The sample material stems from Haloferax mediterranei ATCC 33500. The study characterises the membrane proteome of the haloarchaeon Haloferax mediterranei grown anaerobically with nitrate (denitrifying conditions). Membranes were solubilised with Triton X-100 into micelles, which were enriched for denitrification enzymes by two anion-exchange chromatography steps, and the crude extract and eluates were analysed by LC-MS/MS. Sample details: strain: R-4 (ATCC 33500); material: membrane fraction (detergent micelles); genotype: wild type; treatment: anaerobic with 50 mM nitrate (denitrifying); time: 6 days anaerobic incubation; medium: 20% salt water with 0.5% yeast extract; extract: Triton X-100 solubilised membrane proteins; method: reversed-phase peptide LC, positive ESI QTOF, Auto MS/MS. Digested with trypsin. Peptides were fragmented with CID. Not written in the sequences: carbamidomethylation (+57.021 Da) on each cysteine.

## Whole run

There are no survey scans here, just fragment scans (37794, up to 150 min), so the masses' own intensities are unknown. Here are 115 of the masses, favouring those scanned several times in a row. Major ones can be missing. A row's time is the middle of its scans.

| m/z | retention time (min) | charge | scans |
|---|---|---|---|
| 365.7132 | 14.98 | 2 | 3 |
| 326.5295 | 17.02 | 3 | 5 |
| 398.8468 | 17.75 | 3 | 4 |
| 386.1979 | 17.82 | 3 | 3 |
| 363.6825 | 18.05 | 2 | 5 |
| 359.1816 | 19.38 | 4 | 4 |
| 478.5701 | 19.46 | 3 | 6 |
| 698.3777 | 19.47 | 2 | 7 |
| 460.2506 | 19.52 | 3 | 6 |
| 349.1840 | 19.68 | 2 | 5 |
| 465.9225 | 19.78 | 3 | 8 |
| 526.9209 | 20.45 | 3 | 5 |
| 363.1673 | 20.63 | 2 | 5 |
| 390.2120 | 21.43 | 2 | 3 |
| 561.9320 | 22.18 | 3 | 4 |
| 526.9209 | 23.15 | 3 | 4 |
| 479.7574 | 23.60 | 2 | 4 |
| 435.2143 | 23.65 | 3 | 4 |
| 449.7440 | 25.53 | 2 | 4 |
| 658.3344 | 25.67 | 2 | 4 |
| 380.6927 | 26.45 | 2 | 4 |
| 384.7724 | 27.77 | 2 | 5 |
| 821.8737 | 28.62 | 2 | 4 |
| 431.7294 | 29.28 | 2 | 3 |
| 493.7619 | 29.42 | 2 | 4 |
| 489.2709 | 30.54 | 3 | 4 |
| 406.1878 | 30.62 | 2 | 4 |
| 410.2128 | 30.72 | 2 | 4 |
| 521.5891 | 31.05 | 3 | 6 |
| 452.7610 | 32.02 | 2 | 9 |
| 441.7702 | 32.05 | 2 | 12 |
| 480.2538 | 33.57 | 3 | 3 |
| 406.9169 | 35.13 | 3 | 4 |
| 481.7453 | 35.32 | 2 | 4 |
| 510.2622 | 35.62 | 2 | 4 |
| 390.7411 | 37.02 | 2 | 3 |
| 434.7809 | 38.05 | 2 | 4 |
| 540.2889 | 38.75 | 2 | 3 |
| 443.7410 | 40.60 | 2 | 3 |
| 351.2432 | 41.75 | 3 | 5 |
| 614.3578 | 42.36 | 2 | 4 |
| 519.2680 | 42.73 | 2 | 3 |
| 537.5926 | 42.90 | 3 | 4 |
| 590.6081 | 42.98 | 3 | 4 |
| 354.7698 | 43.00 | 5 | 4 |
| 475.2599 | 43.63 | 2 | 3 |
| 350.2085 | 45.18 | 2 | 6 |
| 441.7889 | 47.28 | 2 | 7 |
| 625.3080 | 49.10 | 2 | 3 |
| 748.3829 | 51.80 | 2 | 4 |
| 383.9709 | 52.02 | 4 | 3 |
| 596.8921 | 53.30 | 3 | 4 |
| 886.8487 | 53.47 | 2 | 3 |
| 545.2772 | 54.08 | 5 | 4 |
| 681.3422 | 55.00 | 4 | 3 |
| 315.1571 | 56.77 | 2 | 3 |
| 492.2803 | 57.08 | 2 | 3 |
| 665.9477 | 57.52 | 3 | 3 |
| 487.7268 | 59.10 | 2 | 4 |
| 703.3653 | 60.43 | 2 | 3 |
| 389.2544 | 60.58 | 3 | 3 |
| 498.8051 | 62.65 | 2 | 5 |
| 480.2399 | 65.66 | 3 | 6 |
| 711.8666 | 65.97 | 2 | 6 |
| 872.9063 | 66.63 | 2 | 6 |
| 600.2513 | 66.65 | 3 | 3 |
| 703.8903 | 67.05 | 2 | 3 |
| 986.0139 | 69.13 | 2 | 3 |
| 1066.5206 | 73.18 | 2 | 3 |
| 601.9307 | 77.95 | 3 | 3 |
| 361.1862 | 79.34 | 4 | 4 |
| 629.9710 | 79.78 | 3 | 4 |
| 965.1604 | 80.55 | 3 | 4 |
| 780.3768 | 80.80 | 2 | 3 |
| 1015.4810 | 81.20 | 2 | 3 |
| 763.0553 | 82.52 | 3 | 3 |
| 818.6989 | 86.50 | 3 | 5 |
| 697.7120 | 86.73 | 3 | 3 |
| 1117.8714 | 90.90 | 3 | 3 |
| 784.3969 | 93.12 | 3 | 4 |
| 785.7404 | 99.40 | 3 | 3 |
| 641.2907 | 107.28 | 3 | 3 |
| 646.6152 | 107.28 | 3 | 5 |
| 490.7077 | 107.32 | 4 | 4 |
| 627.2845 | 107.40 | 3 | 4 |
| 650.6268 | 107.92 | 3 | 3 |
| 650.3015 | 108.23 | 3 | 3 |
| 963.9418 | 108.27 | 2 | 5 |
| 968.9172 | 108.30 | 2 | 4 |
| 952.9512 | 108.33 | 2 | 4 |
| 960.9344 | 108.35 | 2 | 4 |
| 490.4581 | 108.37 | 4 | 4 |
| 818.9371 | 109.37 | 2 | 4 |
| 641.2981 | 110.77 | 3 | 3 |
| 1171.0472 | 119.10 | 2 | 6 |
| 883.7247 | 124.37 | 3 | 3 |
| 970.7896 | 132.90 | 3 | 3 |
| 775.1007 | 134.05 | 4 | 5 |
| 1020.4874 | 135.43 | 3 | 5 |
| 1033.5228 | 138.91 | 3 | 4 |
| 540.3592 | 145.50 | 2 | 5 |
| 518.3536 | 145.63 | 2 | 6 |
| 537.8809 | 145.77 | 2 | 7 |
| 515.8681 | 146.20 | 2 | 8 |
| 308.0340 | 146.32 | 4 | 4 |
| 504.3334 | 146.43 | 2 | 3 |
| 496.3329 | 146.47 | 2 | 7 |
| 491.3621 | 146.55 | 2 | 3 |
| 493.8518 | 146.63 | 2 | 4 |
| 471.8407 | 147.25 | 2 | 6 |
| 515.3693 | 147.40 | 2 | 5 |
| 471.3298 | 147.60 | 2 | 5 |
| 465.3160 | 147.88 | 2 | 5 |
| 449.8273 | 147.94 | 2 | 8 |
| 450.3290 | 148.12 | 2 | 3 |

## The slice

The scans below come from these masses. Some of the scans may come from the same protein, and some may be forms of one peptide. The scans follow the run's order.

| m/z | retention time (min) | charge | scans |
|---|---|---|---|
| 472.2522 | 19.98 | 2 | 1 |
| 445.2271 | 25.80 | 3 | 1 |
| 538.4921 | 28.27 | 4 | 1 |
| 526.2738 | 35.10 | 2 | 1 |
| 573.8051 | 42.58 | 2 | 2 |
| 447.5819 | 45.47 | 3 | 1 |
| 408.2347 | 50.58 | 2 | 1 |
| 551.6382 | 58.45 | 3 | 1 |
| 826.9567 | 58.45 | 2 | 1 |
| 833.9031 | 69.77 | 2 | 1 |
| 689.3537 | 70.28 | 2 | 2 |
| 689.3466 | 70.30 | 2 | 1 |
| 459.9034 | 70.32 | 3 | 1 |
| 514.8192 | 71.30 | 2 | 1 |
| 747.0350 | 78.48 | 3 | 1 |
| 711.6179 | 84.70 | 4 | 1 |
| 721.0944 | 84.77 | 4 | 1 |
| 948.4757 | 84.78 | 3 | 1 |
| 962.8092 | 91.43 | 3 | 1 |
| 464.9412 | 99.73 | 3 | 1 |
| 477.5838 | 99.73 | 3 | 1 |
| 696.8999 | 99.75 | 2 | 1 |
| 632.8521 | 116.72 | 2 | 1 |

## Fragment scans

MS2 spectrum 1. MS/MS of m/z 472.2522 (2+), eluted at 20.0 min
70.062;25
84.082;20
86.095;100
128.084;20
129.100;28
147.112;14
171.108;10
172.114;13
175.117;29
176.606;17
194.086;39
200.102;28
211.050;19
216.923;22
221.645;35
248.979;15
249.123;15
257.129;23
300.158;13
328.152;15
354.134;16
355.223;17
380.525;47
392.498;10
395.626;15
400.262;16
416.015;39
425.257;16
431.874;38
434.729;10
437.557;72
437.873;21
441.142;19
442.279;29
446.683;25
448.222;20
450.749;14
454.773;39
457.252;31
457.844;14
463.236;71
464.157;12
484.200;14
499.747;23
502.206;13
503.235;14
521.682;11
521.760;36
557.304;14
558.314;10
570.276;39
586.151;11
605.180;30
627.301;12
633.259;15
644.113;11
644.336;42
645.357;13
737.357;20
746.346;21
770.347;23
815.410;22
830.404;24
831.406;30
First choice: IGESDPAVR
ID confidence: probable, 90%
Next best: -
From: DUF4268 domain-containing protein (HFX_0897, I3R308)
Fragment assignments:
86.095  imm(L/I)
175.117  y1
221.645  y4²⁺
300.158  b3
425.257  y4-NH3
442.279  y4
463.236  parent-H2O²⁺
484.200  b5-H2O
502.206  b5
557.304  y5
627.301  y6-NH3
644.336  y6
830.404  y8

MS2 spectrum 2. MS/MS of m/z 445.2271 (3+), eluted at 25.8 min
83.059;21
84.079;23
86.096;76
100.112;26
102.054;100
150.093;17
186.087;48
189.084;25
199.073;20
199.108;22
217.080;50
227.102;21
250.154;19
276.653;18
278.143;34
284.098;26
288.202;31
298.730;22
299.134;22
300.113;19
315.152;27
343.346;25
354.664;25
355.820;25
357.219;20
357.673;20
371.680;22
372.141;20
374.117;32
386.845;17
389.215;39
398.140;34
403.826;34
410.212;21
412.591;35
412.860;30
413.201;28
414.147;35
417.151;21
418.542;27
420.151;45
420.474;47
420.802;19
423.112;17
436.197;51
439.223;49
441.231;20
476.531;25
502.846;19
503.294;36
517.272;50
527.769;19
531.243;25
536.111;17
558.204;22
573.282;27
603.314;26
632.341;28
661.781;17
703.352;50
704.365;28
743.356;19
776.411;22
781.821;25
First choice: DKIESEETNLR
ID confidence: probable, 95%
Next best: -
From: DUF4268 domain-containing protein (HFX_0897, I3R308)
Fragment assignments:
86.096  imm(L/I)
102.054  imm(E)
227.102  b2-NH3
278.143  b5-H2O²⁺
288.202  y2
357.219  b3
439.223  parent-H2O³⁺
503.294  y4
573.282  b5
632.341  y5
743.356  y6-H2O

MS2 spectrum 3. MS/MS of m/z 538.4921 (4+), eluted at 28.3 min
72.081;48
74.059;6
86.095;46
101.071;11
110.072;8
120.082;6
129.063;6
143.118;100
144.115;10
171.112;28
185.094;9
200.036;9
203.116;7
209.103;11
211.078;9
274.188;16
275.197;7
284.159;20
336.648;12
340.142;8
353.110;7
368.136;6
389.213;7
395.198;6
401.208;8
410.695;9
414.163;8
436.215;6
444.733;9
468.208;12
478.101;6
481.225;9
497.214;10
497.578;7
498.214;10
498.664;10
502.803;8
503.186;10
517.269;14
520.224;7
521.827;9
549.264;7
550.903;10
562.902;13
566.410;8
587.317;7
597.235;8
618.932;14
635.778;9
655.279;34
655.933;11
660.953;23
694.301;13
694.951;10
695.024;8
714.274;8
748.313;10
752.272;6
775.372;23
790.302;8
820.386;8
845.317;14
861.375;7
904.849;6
First choice: AVQMAHEDGDGTFHHEDVR
ID confidence: probable, 90%
Next best: -
From: Thermosome subunit (E6P09_06720, A0A4P8P7U9)
Fragment assignments:
72.081  imm(V)
74.059  imm(T)
101.071  imm(Q)
110.072  imm(H)
120.082  imm(F)
143.118  a2
171.112  b2
274.188  y2
389.213  y3
468.208  internal QMAH
549.264  y9²⁺
550.903  y14³⁺
660.953  y17³⁺
748.313  y13-H2O²⁺
861.375  y15²⁺

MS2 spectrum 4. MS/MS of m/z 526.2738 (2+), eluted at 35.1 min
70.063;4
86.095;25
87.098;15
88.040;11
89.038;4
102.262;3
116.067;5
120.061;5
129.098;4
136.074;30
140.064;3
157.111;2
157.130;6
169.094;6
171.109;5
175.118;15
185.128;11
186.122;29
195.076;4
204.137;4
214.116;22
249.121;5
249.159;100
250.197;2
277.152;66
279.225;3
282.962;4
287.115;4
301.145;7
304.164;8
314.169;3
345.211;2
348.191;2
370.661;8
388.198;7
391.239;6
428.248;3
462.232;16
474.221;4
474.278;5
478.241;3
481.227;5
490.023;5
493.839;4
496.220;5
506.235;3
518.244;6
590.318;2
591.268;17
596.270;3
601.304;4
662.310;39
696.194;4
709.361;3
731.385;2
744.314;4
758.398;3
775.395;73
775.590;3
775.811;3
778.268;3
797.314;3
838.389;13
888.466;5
First choice: YILAEGTER
ID confidence: secure, 99%
Next best: -
From: Thermosome subunit (E6P09_06720, A0A4P8P7U9)
Fragment assignments:
86.095  imm(L/I)
136.074  imm(Y)
175.118  y1
185.128  internal LA
249.159  a2
277.152  b2
304.164  y2
314.169  internal LAE
388.198  y7²⁺
462.232  y4
590.318  b5
591.268  y5
662.310  y6
775.395  y7
888.466  y8

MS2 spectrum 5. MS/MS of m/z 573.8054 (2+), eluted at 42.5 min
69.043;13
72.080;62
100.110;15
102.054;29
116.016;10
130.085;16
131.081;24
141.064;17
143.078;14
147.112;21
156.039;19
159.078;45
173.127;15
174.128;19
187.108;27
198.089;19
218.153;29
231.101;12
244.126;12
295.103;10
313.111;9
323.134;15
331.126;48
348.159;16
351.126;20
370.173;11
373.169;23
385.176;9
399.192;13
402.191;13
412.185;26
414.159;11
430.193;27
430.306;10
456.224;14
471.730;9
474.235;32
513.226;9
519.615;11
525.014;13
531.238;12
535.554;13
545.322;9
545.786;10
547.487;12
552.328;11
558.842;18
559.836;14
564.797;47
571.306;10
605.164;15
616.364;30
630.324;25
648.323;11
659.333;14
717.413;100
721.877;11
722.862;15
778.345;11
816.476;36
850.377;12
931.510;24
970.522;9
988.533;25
First choice: GTGDVTADVLAK
ID confidence: secure, 99%
Next best: -
From: Thermosome subunit (E6P09_06720, A0A4P8P7U9)
Fragment assignments:
72.080  imm(V)
130.085  y1-NH3
131.081  a2
141.064  b2-H2O
147.112  y1
159.078  b2
198.089  b3-H2O
218.153  y2
313.111  b4-H2O
331.126  b4
373.169  internal TGDV
412.185  b5-H2O
430.193  b5
430.306  y4
513.226  b6-H2O
531.238  b6
545.322  y5
564.797  parent-H2O²⁺
616.364  y6
717.413  y7
816.476  y8
931.510  y9
970.522  y10-H2O
988.533  y10

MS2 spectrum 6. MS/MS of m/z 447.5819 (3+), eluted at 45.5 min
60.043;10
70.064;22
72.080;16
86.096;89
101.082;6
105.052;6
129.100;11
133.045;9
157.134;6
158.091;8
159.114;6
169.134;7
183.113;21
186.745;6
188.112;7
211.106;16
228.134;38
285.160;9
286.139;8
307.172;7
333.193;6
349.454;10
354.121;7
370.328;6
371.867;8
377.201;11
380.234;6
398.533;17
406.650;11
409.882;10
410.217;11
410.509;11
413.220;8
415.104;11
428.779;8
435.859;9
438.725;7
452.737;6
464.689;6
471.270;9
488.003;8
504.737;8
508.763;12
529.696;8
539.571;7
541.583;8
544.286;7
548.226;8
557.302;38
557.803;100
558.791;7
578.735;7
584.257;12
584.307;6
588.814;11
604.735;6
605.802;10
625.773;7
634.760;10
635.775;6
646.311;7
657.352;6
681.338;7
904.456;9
First choice: LNPIEKPSEWK
ID confidence: probable, 90%
Next best: -
From: DUF4268 domain-containing protein (HFX_0897, I3R308)
Fragment assignments:
60.043  imm(S)
70.064  imm(P)
86.096  imm(L/I)
211.106  b2-NH3
228.134  b2
307.172  b3-H2O
333.193  y2
371.867  y9³⁺
409.882  y10³⁺
410.217  y10³⁺ 13C
557.302  y9²⁺
588.814  b10-H2O²⁺
605.802  y10-NH3²⁺
646.311  y5

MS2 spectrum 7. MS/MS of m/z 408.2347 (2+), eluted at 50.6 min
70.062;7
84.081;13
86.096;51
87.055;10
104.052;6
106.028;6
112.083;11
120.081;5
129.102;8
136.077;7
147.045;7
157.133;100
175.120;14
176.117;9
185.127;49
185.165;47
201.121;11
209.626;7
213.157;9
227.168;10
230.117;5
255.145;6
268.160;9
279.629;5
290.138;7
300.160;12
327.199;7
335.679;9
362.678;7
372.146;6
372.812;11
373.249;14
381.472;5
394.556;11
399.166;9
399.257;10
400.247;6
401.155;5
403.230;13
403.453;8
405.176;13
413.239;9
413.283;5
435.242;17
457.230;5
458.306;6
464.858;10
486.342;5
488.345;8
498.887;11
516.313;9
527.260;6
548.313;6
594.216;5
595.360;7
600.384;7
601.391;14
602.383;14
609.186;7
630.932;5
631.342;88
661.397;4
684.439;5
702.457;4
First choice: AIDLLDR
ID confidence: probable, 95%
Next best: -
From: Nickel import system ATP-binding protein NikD (dppD3, I3R3I3)
Fragment assignments:
86.096  imm(L/I)
157.133  a2
175.120  y1
185.127  b2
300.160  b3
403.230  y3
413.239  b4
457.230  internal DLLD
516.313  y4
631.342  y5

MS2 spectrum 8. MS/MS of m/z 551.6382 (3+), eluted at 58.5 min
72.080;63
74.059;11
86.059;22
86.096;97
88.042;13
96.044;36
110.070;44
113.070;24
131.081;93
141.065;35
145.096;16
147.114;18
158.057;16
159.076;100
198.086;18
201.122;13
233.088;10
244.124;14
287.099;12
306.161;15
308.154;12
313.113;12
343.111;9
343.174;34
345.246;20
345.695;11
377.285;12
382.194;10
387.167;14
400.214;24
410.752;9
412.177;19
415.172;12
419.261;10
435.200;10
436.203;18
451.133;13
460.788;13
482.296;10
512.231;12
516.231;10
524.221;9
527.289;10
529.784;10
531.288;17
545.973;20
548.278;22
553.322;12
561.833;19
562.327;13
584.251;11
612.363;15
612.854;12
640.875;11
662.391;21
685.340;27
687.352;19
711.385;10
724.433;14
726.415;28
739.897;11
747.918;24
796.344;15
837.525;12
First choice: GTGDVTADVLAK(carb)HVVK
ID confidence: outside chance, 35%
Next best: GTGDVTADVLAKHVVK(carb) - outside chance, 5%
From: Thermosome subunit (E6P09_06720, A0A4P8P7U9), if the peptide is right
Fragment assignments (best match):
72.080  imm(V)
74.059  y1²⁺
86.096  imm(L/I)
110.070  imm(H)
131.081  a2
141.065  b2-H2O
147.114  y1
159.076  b2
198.086  b3-H2O
201.122  internal VT
313.113  b4-H2O
345.246  y3
410.752  y7-NH3²⁺
412.177  b5-H2O
419.261  y7²⁺
553.322  y10-NH3²⁺
561.833  y10²⁺
612.363  y11²⁺
724.433  y6
747.918  y14²⁺
837.525  y7

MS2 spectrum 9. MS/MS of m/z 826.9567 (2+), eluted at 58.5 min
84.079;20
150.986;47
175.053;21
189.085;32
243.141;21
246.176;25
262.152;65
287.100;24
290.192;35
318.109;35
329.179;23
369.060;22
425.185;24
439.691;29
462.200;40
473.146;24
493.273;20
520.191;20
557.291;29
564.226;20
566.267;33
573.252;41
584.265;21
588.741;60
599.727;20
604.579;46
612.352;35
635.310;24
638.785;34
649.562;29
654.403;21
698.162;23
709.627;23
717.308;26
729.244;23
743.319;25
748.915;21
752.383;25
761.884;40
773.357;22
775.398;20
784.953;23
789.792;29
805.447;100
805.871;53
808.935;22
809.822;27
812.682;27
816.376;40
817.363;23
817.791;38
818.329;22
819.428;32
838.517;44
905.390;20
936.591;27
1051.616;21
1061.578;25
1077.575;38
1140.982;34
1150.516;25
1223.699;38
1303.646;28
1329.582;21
First choice: GTGDVTADVLAKHVVK(carb)
ID confidence: outside chance, 20%
Next best: GTGDVTADVLAK(carb)HVVK - outside chance, 20%
From: Thermosome subunit (E6P09_06720, A0A4P8P7U9), if the peptide is right
Fragment assignments (best match):
84.079  imm(K-NH3)
584.265  b7-H2O
612.352  y11²⁺
936.591  y8
1051.616  y9
1223.699  y11

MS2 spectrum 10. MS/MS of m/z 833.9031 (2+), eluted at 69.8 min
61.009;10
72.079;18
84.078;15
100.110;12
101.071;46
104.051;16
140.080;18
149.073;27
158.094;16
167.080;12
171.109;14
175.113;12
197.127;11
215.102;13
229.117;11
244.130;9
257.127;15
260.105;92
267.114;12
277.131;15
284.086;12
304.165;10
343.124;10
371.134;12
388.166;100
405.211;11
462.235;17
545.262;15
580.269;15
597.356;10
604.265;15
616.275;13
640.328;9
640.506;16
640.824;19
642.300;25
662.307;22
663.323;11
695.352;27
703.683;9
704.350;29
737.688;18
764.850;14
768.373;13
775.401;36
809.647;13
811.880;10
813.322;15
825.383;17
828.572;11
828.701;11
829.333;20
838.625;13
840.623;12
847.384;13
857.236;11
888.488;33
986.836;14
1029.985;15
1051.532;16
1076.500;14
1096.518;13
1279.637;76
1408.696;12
Compared with scan 4, the neutral mass is about 615.26 Da heavier. The peaks in common include scan 4's y2, y4, y6 and y7.
First choice: MQQPMYILAEGTER
ID confidence: secure, 99%
Next best: -
From: Thermosome subunit (E6P09_06720, A0A4P8P7U9)
Fragment assignments:
101.071  imm(Q)
104.051  imm(M)
158.094  y1-NH3
257.127  internal QQ
260.105  b2
304.165  y2
371.134  b3-NH3
388.166  b3
405.211  y3
462.235  y4
640.328  y11²⁺
662.307  y6
695.352  y12-H2O²⁺
704.350  y12²⁺
768.373  y13²⁺
775.401  y7
825.383  parent-NH3²⁺
888.488  y8
1051.532  y9
1279.637  y11

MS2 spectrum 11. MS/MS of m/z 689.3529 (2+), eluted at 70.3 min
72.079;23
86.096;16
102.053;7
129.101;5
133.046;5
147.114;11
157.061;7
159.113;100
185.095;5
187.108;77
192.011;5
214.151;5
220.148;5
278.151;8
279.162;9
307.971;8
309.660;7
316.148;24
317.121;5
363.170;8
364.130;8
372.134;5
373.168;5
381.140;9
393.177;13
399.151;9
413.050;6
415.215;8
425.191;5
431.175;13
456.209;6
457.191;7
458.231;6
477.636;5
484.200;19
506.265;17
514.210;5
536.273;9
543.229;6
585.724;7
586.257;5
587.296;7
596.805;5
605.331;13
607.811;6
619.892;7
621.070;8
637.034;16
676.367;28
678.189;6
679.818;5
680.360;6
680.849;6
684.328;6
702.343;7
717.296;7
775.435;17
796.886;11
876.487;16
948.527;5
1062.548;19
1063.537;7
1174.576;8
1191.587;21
First choice: SVEDATVAVLDMK
ID confidence: secure, 99%
Next best: -
From: Thermosome subunit (E6P09_06720, A0A4P8P7U9)
Fragment assignments:
72.079  imm(V)
86.096  imm(L/I)
102.053  imm(E)
129.101  y1-H2O
147.114  y1
159.113  a2
187.108  b2
278.151  y2
316.148  b3
393.177  y3
431.175  b4
484.200  b5-H2O
506.265  y4
587.296  y11-H2O²⁺
605.331  y5
676.367  y6
680.849  parent-NH3²⁺
684.328  b7-H2O
702.343  b7
775.435  y7
876.487  y8
1062.548  y10
1174.576  y11-NH3
1191.587  y11

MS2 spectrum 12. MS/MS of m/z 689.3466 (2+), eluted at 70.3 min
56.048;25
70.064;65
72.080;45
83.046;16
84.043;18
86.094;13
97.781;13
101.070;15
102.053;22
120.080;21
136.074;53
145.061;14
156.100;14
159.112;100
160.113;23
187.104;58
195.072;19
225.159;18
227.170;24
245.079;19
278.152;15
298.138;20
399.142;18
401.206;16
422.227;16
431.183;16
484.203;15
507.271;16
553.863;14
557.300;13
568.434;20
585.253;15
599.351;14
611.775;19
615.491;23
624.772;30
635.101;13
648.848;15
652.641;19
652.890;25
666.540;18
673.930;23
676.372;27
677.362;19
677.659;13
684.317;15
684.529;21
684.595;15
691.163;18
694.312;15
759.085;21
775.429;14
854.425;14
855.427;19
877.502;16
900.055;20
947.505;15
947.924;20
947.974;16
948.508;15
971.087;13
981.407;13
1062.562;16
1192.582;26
Same precursor as scan 11 and at about the same time. The peaks in common include scan 11's b2, b4, y2, y6, y7 and y10.
First choice: SVEDATVAVLDMK
ID confidence: secure, 99%
Next best: -
From: Thermosome subunit (E6P09_06720, A0A4P8P7U9)
Fragment assignments:
72.080  imm(V)
84.043  imm(E-H2O)
86.094  imm(L/I)
102.053  imm(E)
159.112  a2
160.113  a2 13C
187.104  b2
278.152  y2
298.138  b3-H2O
431.183  b4
484.203  b5-H2O
585.253  b6-H2O
676.372  y6
684.317  b7-H2O
775.429  y7
854.425  b9-H2O
947.505  y9
948.508  y9 13C
1062.562  y10

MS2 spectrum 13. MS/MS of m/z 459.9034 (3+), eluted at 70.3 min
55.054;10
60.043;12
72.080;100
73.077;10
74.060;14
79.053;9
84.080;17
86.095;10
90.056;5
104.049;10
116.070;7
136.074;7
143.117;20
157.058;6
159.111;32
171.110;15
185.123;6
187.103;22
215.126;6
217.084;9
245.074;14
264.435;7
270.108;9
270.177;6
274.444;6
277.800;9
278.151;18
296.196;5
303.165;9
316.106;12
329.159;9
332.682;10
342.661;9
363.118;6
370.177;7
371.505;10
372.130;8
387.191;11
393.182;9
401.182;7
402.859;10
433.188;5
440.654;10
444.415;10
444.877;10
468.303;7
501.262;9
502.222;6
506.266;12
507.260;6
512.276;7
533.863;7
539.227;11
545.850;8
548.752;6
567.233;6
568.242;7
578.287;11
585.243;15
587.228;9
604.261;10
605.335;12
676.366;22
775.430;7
The same neutral mass as scan 11, at another charge and at about the same time. The peaks in common include scan 11's y2, y3, y4, y5, y6 and y7.
First choice: SVEDATVAVLDMK
ID confidence: secure, 99%
Next best: -
From: Thermosome subunit (E6P09_06720, A0A4P8P7U9)
Fragment assignments:
60.043  a1
72.080  imm(V)
74.060  y1²⁺
84.080  imm(K-NH3)
86.095  imm(L/I)
159.111  a2
278.151  y2
303.165  y5²⁺
393.182  y3
502.222  b5
506.266  y4
585.243  b6-H2O
605.335  y5
676.366  y6
775.430  y7

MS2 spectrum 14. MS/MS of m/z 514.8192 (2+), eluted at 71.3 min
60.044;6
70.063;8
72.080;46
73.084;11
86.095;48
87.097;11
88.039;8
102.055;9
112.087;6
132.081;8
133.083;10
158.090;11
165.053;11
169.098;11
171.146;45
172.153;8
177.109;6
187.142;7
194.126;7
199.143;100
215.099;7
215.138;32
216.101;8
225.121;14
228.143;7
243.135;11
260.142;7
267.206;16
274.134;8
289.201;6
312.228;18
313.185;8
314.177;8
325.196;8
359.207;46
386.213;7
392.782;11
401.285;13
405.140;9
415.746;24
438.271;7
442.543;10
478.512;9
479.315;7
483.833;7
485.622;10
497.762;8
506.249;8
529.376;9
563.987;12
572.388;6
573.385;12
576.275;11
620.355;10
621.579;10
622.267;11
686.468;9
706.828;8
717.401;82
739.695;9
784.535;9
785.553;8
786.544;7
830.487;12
First choice: VVIPAFAVGR
ID confidence: probable, 90%
Next best: -
From: Transcription termination factor FttA (epf2, I3R2V9)
Fragment assignments:
70.063  imm(P)
72.080  imm(V)
86.095  imm(L/I)
87.097  imm(L/I) 13C
112.087  imm(R-NH3)
158.090  y1-NH3
169.098  internal PA
171.146  a2
199.143  b2
312.228  b3
314.177  y3-NH3
359.207  y7²⁺
415.746  y8²⁺
620.355  y6
717.401  y7
830.487  y8

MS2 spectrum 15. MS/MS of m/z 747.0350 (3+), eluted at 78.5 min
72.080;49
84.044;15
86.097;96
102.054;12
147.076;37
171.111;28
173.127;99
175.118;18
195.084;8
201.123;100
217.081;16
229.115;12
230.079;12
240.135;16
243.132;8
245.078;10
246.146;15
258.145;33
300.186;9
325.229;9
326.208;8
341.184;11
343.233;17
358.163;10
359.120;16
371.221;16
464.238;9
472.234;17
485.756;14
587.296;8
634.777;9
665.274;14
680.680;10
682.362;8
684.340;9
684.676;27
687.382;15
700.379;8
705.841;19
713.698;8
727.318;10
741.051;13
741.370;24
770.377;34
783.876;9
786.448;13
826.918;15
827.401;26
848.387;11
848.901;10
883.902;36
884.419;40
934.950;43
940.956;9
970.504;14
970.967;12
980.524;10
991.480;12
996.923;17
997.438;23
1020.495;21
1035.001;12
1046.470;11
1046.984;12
First choice: LGSLTDIEDSDLGHVDAVNIR
ID confidence: probable, 90%
Next best: -
From: Thermosome subunit (E6P09_06720, A0A4P8P7U9)
Fragment assignments:
72.080  imm(V)
84.044  imm(E-H2O)
86.097  imm(L/I)
102.054  imm(E)
171.111  b2
175.118  y1
240.135  b3-H2O
258.145  b3
343.233  a4
371.221  b4
587.296  b6
682.362  b7-H2O
687.382  y6
700.379  b7
705.841  y13²⁺
741.051  parent-H2O³⁺
741.370  parent-NH3³⁺
770.377  y14²⁺
786.448  y7
826.918  y15²⁺
884.419  y16²⁺
934.950  y17²⁺
980.524  y9
991.480  y18²⁺
1035.001  y19²⁺

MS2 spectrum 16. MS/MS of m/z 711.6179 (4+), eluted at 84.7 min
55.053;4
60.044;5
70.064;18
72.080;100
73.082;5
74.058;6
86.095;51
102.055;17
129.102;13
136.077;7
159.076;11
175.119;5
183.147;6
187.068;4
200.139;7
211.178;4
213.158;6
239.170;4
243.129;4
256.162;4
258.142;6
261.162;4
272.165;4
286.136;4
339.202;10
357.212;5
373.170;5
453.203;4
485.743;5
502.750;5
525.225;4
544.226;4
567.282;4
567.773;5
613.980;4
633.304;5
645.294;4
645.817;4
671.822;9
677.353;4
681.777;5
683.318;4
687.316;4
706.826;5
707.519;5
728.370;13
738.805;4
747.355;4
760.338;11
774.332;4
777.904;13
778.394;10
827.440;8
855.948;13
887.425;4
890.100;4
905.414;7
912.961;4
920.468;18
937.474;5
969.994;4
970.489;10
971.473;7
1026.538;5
First choice: TGASSSATELVEGVVLDKEPINENMPR
ID confidence: probable, 90%
Next best: -
From: Thermosome subunit (E6P09_06720, A0A4P8P7U9)
Fragment assignments:
60.044  imm(S)
70.064  imm(P)
72.080  imm(V)
73.082  imm(V) 13C
86.095  imm(L/I)
102.055  imm(E)
159.076  b2
175.119  y1
213.158  internal LV
357.212  internal LDK
373.170  internal DKE
485.743  y8²⁺
544.226  b7-H2O
613.980  y16³⁺
645.294  b8-H2O
671.822  y11²⁺
728.370  y12²⁺
760.338  y6
774.332  b9-H2O
777.904  y13²⁺
827.440  y14²⁺
855.948  y15²⁺
887.425  b10-H2O
905.414  b10
920.468  y16²⁺
937.474  b19²⁺
969.994  y17²⁺
970.489  y8
1026.538  y18²⁺

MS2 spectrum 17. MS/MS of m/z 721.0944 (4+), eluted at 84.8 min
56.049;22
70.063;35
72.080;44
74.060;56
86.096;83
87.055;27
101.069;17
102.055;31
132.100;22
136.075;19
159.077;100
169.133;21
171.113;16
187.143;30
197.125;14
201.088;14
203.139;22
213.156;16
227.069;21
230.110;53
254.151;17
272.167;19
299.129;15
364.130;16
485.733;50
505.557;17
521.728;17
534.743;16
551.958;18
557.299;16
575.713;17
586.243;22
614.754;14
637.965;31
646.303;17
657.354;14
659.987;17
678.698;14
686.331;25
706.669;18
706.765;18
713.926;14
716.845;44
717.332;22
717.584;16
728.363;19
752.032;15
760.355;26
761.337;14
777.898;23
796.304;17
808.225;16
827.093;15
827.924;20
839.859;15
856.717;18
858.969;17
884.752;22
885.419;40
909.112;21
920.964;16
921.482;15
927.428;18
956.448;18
First choice: TGASSSATELVEGVVLDKEPINENMPR, carrying a calcium ion in place of two protons (+37.947 Da) at an undetermined site
ID confidence: uncertain, 40%
Next best: -
From: Thermosome subunit (E6P09_06720, A0A4P8P7U9), if the peptide is right
Fragment assignments:
70.063  imm(P)
72.080  imm(V)
74.060  a1
86.096  imm(L/I)
87.055  imm(N)
102.055  imm(E)
159.077  b2
230.110  b3
272.167  y2
485.733  y8²⁺
551.958  y14³⁺
646.303  y5
716.845  parent-NH3⁴⁺
728.363  y12²⁺
760.355  y6
777.898  y13²⁺
884.752  y24³⁺
927.428  y26³⁺
956.448  b19²⁺

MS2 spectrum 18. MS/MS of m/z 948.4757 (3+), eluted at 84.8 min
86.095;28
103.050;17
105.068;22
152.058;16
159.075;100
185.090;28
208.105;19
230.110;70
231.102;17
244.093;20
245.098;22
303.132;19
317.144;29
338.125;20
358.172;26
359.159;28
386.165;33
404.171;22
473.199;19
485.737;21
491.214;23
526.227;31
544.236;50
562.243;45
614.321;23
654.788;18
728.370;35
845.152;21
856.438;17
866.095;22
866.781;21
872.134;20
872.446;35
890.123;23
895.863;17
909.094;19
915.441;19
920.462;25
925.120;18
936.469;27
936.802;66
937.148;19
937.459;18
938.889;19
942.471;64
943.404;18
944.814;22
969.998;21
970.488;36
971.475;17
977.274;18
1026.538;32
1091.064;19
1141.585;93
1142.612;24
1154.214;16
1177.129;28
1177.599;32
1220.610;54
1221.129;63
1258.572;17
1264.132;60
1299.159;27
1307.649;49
Same neutral mass as scan 16, at another charge and at about the same time. Recurring here: scan 16's b2, b19²⁺, y8, y8²⁺, y12²⁺, y16²⁺, y17²⁺ and y18²⁺.
First choice: TGASSSATELVEGVVLDKEPINENMPR
ID confidence: secure, 99%
Next best: -
From: Thermosome subunit (E6P09_06720, A0A4P8P7U9)
Fragment assignments:
86.095  imm(L/I)
159.075  b2
230.110  b3
244.093  internal NE
317.144  b4
386.165  b5-H2O
404.171  b5
473.199  b6-H2O
485.737  y8²⁺
491.214  b6
544.236  b7-H2O
562.243  b7
614.321  y10²⁺
728.370  y12²⁺
920.462  y16²⁺
937.459  b19²⁺
942.471  parent-H2O³⁺
969.998  y17²⁺
970.488  y8
1026.538  y18²⁺
1091.064  y19²⁺
1141.585  y20²⁺
1177.129  y21²⁺
1220.610  y22²⁺
1221.129  b24²⁺
1264.132  y23²⁺
1299.159  y24-NH3²⁺
1307.649  y24²⁺

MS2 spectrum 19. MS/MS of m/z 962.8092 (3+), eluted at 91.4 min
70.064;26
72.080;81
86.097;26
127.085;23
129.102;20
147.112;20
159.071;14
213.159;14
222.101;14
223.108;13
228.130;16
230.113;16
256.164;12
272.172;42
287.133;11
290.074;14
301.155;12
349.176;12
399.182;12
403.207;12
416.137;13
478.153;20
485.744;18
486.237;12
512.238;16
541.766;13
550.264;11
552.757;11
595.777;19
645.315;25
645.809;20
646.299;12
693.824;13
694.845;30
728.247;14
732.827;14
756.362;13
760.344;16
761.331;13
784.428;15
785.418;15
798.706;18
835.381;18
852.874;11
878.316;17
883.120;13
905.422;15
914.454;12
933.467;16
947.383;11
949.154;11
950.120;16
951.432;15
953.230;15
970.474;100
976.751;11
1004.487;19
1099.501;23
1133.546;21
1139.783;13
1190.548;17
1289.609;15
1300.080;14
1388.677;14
Relative to scan 16, the neutral mass is about 42.96 Da heavier. Shared peaks include that scan's b10, y6, y8 and y8²⁺.
First choice: TGASSSATELVEGVVLDK(carb)EPINENMPR
ID confidence: probable, 90%
Next best: -
From: Thermosome subunit (E6P09_06720, A0A4P8P7U9)
Fragment assignments:
70.064  imm(P)
72.080  imm(V)
86.097  imm(L/I)
213.159  internal LV
230.113  b3
256.164  internal GVV
272.172  y2
287.133  internal DK(carb)
403.207  y3
485.744  y8²⁺
550.264  y9²⁺
646.299  y5
760.344  y6
905.422  b10
933.467  y16-NH3²⁺
970.474  y8
1004.487  b11
1099.501  y9
1133.546  b12
1190.548  b13
1289.609  b14
1388.677  b15

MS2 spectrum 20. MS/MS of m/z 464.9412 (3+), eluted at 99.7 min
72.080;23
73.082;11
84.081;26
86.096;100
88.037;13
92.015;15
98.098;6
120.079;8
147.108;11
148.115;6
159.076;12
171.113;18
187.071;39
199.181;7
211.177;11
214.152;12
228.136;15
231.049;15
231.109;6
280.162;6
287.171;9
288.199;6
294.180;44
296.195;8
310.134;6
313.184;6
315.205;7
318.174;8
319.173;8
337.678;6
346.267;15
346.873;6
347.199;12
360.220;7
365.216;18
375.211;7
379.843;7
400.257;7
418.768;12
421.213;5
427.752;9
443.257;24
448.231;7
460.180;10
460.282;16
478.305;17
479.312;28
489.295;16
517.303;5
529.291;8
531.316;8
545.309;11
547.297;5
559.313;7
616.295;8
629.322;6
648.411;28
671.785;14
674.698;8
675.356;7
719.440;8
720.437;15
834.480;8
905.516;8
First choice: VAGFLADAGILAFK
ID confidence: probable, 90%
Next best: -
From: Thermosome subunit (E6P09_06720, A0A4P8P7U9)
Fragment assignments:
72.080  imm(V)
84.081  imm(K-NH3)
86.096  imm(L/I)
120.079  imm(F)
171.113  b2
228.136  b3
294.180  y2
296.195  y5²⁺
360.220  y7²⁺
365.216  y3
478.305  y4
559.313  b6
648.411  y6
719.440  y7
834.480  y8
905.516  y9

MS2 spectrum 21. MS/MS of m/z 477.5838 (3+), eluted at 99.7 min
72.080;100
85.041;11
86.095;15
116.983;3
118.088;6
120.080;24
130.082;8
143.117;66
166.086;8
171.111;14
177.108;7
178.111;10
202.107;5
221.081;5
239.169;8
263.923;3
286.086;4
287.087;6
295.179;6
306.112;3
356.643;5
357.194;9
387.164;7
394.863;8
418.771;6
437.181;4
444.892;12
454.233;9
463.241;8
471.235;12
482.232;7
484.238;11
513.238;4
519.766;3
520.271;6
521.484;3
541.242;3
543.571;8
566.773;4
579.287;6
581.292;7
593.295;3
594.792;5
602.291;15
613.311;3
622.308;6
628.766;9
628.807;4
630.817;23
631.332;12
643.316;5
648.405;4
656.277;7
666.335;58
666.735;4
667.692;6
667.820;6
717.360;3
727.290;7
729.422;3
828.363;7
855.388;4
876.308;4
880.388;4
First choice: unknown

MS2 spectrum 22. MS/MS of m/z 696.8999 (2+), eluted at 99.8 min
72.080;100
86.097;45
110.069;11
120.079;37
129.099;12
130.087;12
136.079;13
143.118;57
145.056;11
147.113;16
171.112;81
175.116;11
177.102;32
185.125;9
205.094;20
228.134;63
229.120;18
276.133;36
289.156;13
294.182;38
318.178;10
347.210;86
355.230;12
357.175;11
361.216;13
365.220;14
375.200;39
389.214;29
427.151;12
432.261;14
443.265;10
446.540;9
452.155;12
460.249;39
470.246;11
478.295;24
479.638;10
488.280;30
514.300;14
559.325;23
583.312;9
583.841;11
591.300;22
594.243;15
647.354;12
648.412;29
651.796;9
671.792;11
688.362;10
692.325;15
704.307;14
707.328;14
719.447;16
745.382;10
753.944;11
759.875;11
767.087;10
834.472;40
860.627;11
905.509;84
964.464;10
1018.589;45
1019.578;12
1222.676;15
The same neutral mass as scan 20, at another charge and at about the same time. Recurring here: that scan's b6, y2, y3, y4, y6, y7, y8 and y9.
First choice: VAGFLADAGILAFK
ID confidence: secure, 99%
Next best: -
From: Thermosome subunit (E6P09_06720, A0A4P8P7U9)
Fragment assignments:
72.080  imm(V)
86.097  imm(L/I)
120.079  imm(F)
130.087  y1-NH3
143.118  a2
147.113  y1
171.112  b2
228.134  b3
276.133  internal AGF
294.182  y2
318.178  internal GFL
347.210  y3-H2O
357.175  internal DAGI
365.220  y3
375.200  b4
478.295  y4
488.280  b5
559.325  b6
647.354  y13²⁺
648.412  y6
719.447  y7
745.382  b8
834.472  y8
905.509  y9
1018.589  y10
1222.676  y12

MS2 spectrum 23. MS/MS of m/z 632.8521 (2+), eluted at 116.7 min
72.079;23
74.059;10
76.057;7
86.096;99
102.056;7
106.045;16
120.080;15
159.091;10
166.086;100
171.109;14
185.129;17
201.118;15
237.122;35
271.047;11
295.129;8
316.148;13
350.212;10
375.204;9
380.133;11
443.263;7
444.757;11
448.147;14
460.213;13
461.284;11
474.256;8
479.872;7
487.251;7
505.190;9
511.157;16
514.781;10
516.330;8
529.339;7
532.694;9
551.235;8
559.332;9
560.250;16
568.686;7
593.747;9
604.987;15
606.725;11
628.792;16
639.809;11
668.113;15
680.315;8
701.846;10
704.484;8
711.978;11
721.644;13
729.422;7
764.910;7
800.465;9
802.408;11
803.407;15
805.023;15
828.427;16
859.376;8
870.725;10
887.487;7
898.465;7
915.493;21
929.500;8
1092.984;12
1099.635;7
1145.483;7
Against scan 22, the neutral mass is about 128.10 Da lighter. Recurring here: scan 22's b2, b4 and b6. Shifted by that mass: scan 22's y2 to 166.086 (y1 here), y3 to 237.122 (y2 here).
First choice: VAGFLADAGILAF
ID confidence: secure, 99%
Next best: -
From: Thermosome subunit (E6P09_06720, A0A4P8P7U9)
Fragment assignments:
72.079  imm(V)
86.096  imm(L/I)
120.080  imm(F)
166.086  y1
171.109  b2
237.122  y2
350.212  y3
375.204  b4
559.332  b6
802.408  b9
915.493  b10
1099.635  b12

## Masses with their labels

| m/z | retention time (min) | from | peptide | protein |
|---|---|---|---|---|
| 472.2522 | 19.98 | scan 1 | IGESDPAVR | DUF4268 domain-containing protein (I3R308) |
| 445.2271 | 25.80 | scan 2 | DKIESEETNLR | DUF4268 domain-containing protein (I3R308) |
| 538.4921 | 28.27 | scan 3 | AVQMAHEDGDGTFHHEDVR | Thermosome subunit (A0A4P8P7U9) |
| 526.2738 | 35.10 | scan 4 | YILAEGTER | Thermosome subunit (A0A4P8P7U9) |
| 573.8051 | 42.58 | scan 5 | GTGDVTADVLAK | Thermosome subunit (A0A4P8P7U9) |
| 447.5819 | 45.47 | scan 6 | LNPIEKPSEWK | DUF4268 domain-containing protein (I3R308) |
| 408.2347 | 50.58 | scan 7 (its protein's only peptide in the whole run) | AIDLLDR | dppD3 (rests on one peptide) |
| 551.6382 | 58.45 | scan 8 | GTGDVTADVLAK(carb)HVVK (only a guess) | Thermosome subunit (A0A4P8P7U9), if the peptide is right |
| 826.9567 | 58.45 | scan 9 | GTGDVTADVLAKHVVK(carb) (only a guess) | Thermosome subunit (A0A4P8P7U9), if the peptide is right |
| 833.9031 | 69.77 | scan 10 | MQQPMYILAEGTER | Thermosome subunit (A0A4P8P7U9) |
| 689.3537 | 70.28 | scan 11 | SVEDATVAVLDMK | Thermosome subunit (A0A4P8P7U9) |
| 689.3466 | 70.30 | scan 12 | SVEDATVAVLDMK | Thermosome subunit (A0A4P8P7U9) |
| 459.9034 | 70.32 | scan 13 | SVEDATVAVLDMK | Thermosome subunit (A0A4P8P7U9) |
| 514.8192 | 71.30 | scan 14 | VVIPAFAVGR | epf2 |
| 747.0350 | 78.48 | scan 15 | LGSLTDIEDSDLGHVDAVNIR | Thermosome subunit (A0A4P8P7U9) |
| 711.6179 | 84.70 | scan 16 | TGASSSATELVEGVVLDKEPINENMPR | Thermosome subunit (A0A4P8P7U9) |
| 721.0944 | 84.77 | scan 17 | TGASSSATELVEGVVLDKEPINENMPR with a calcium ion in place of two protons (+37.947 Da); the site is not settled (only a guess) | Thermosome subunit (A0A4P8P7U9), if the peptide is right |
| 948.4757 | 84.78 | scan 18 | TGASSSATELVEGVVLDKEPINENMPR | Thermosome subunit (A0A4P8P7U9) |
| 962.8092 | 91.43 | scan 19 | TGASSSATELVEGVVLDK(carb)EPINENMPR | Thermosome subunit (A0A4P8P7U9) |
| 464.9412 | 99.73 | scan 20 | VAGFLADAGILAFK | Thermosome subunit (A0A4P8P7U9) |
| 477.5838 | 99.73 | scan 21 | no label | - |
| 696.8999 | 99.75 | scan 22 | VAGFLADAGILAFK | Thermosome subunit (A0A4P8P7U9) |
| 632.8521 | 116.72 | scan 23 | VAGFLADAGILAF | Thermosome subunit (A0A4P8P7U9) |

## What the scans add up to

- Scans 1, 2 and 6: 3 peptides of DUF4268 domain-containing protein (HFX_0897, I3R308). These scans cover residues 141-160 and 186-196 of its 316 residues.
- Scans 3, 4, 5, 10, 11, 12, 13, 15, 16, 18, 19, 20, 22 and 23: 9 peptides of Thermosome subunit (E6P09_06720, A0A4P8P7U9). These scans cover residues 1-14, 161-172, 177-195, 200-239, 295-308 and 327-347 of its 520 residues. Scans 8, 9 and 17 may belong here too.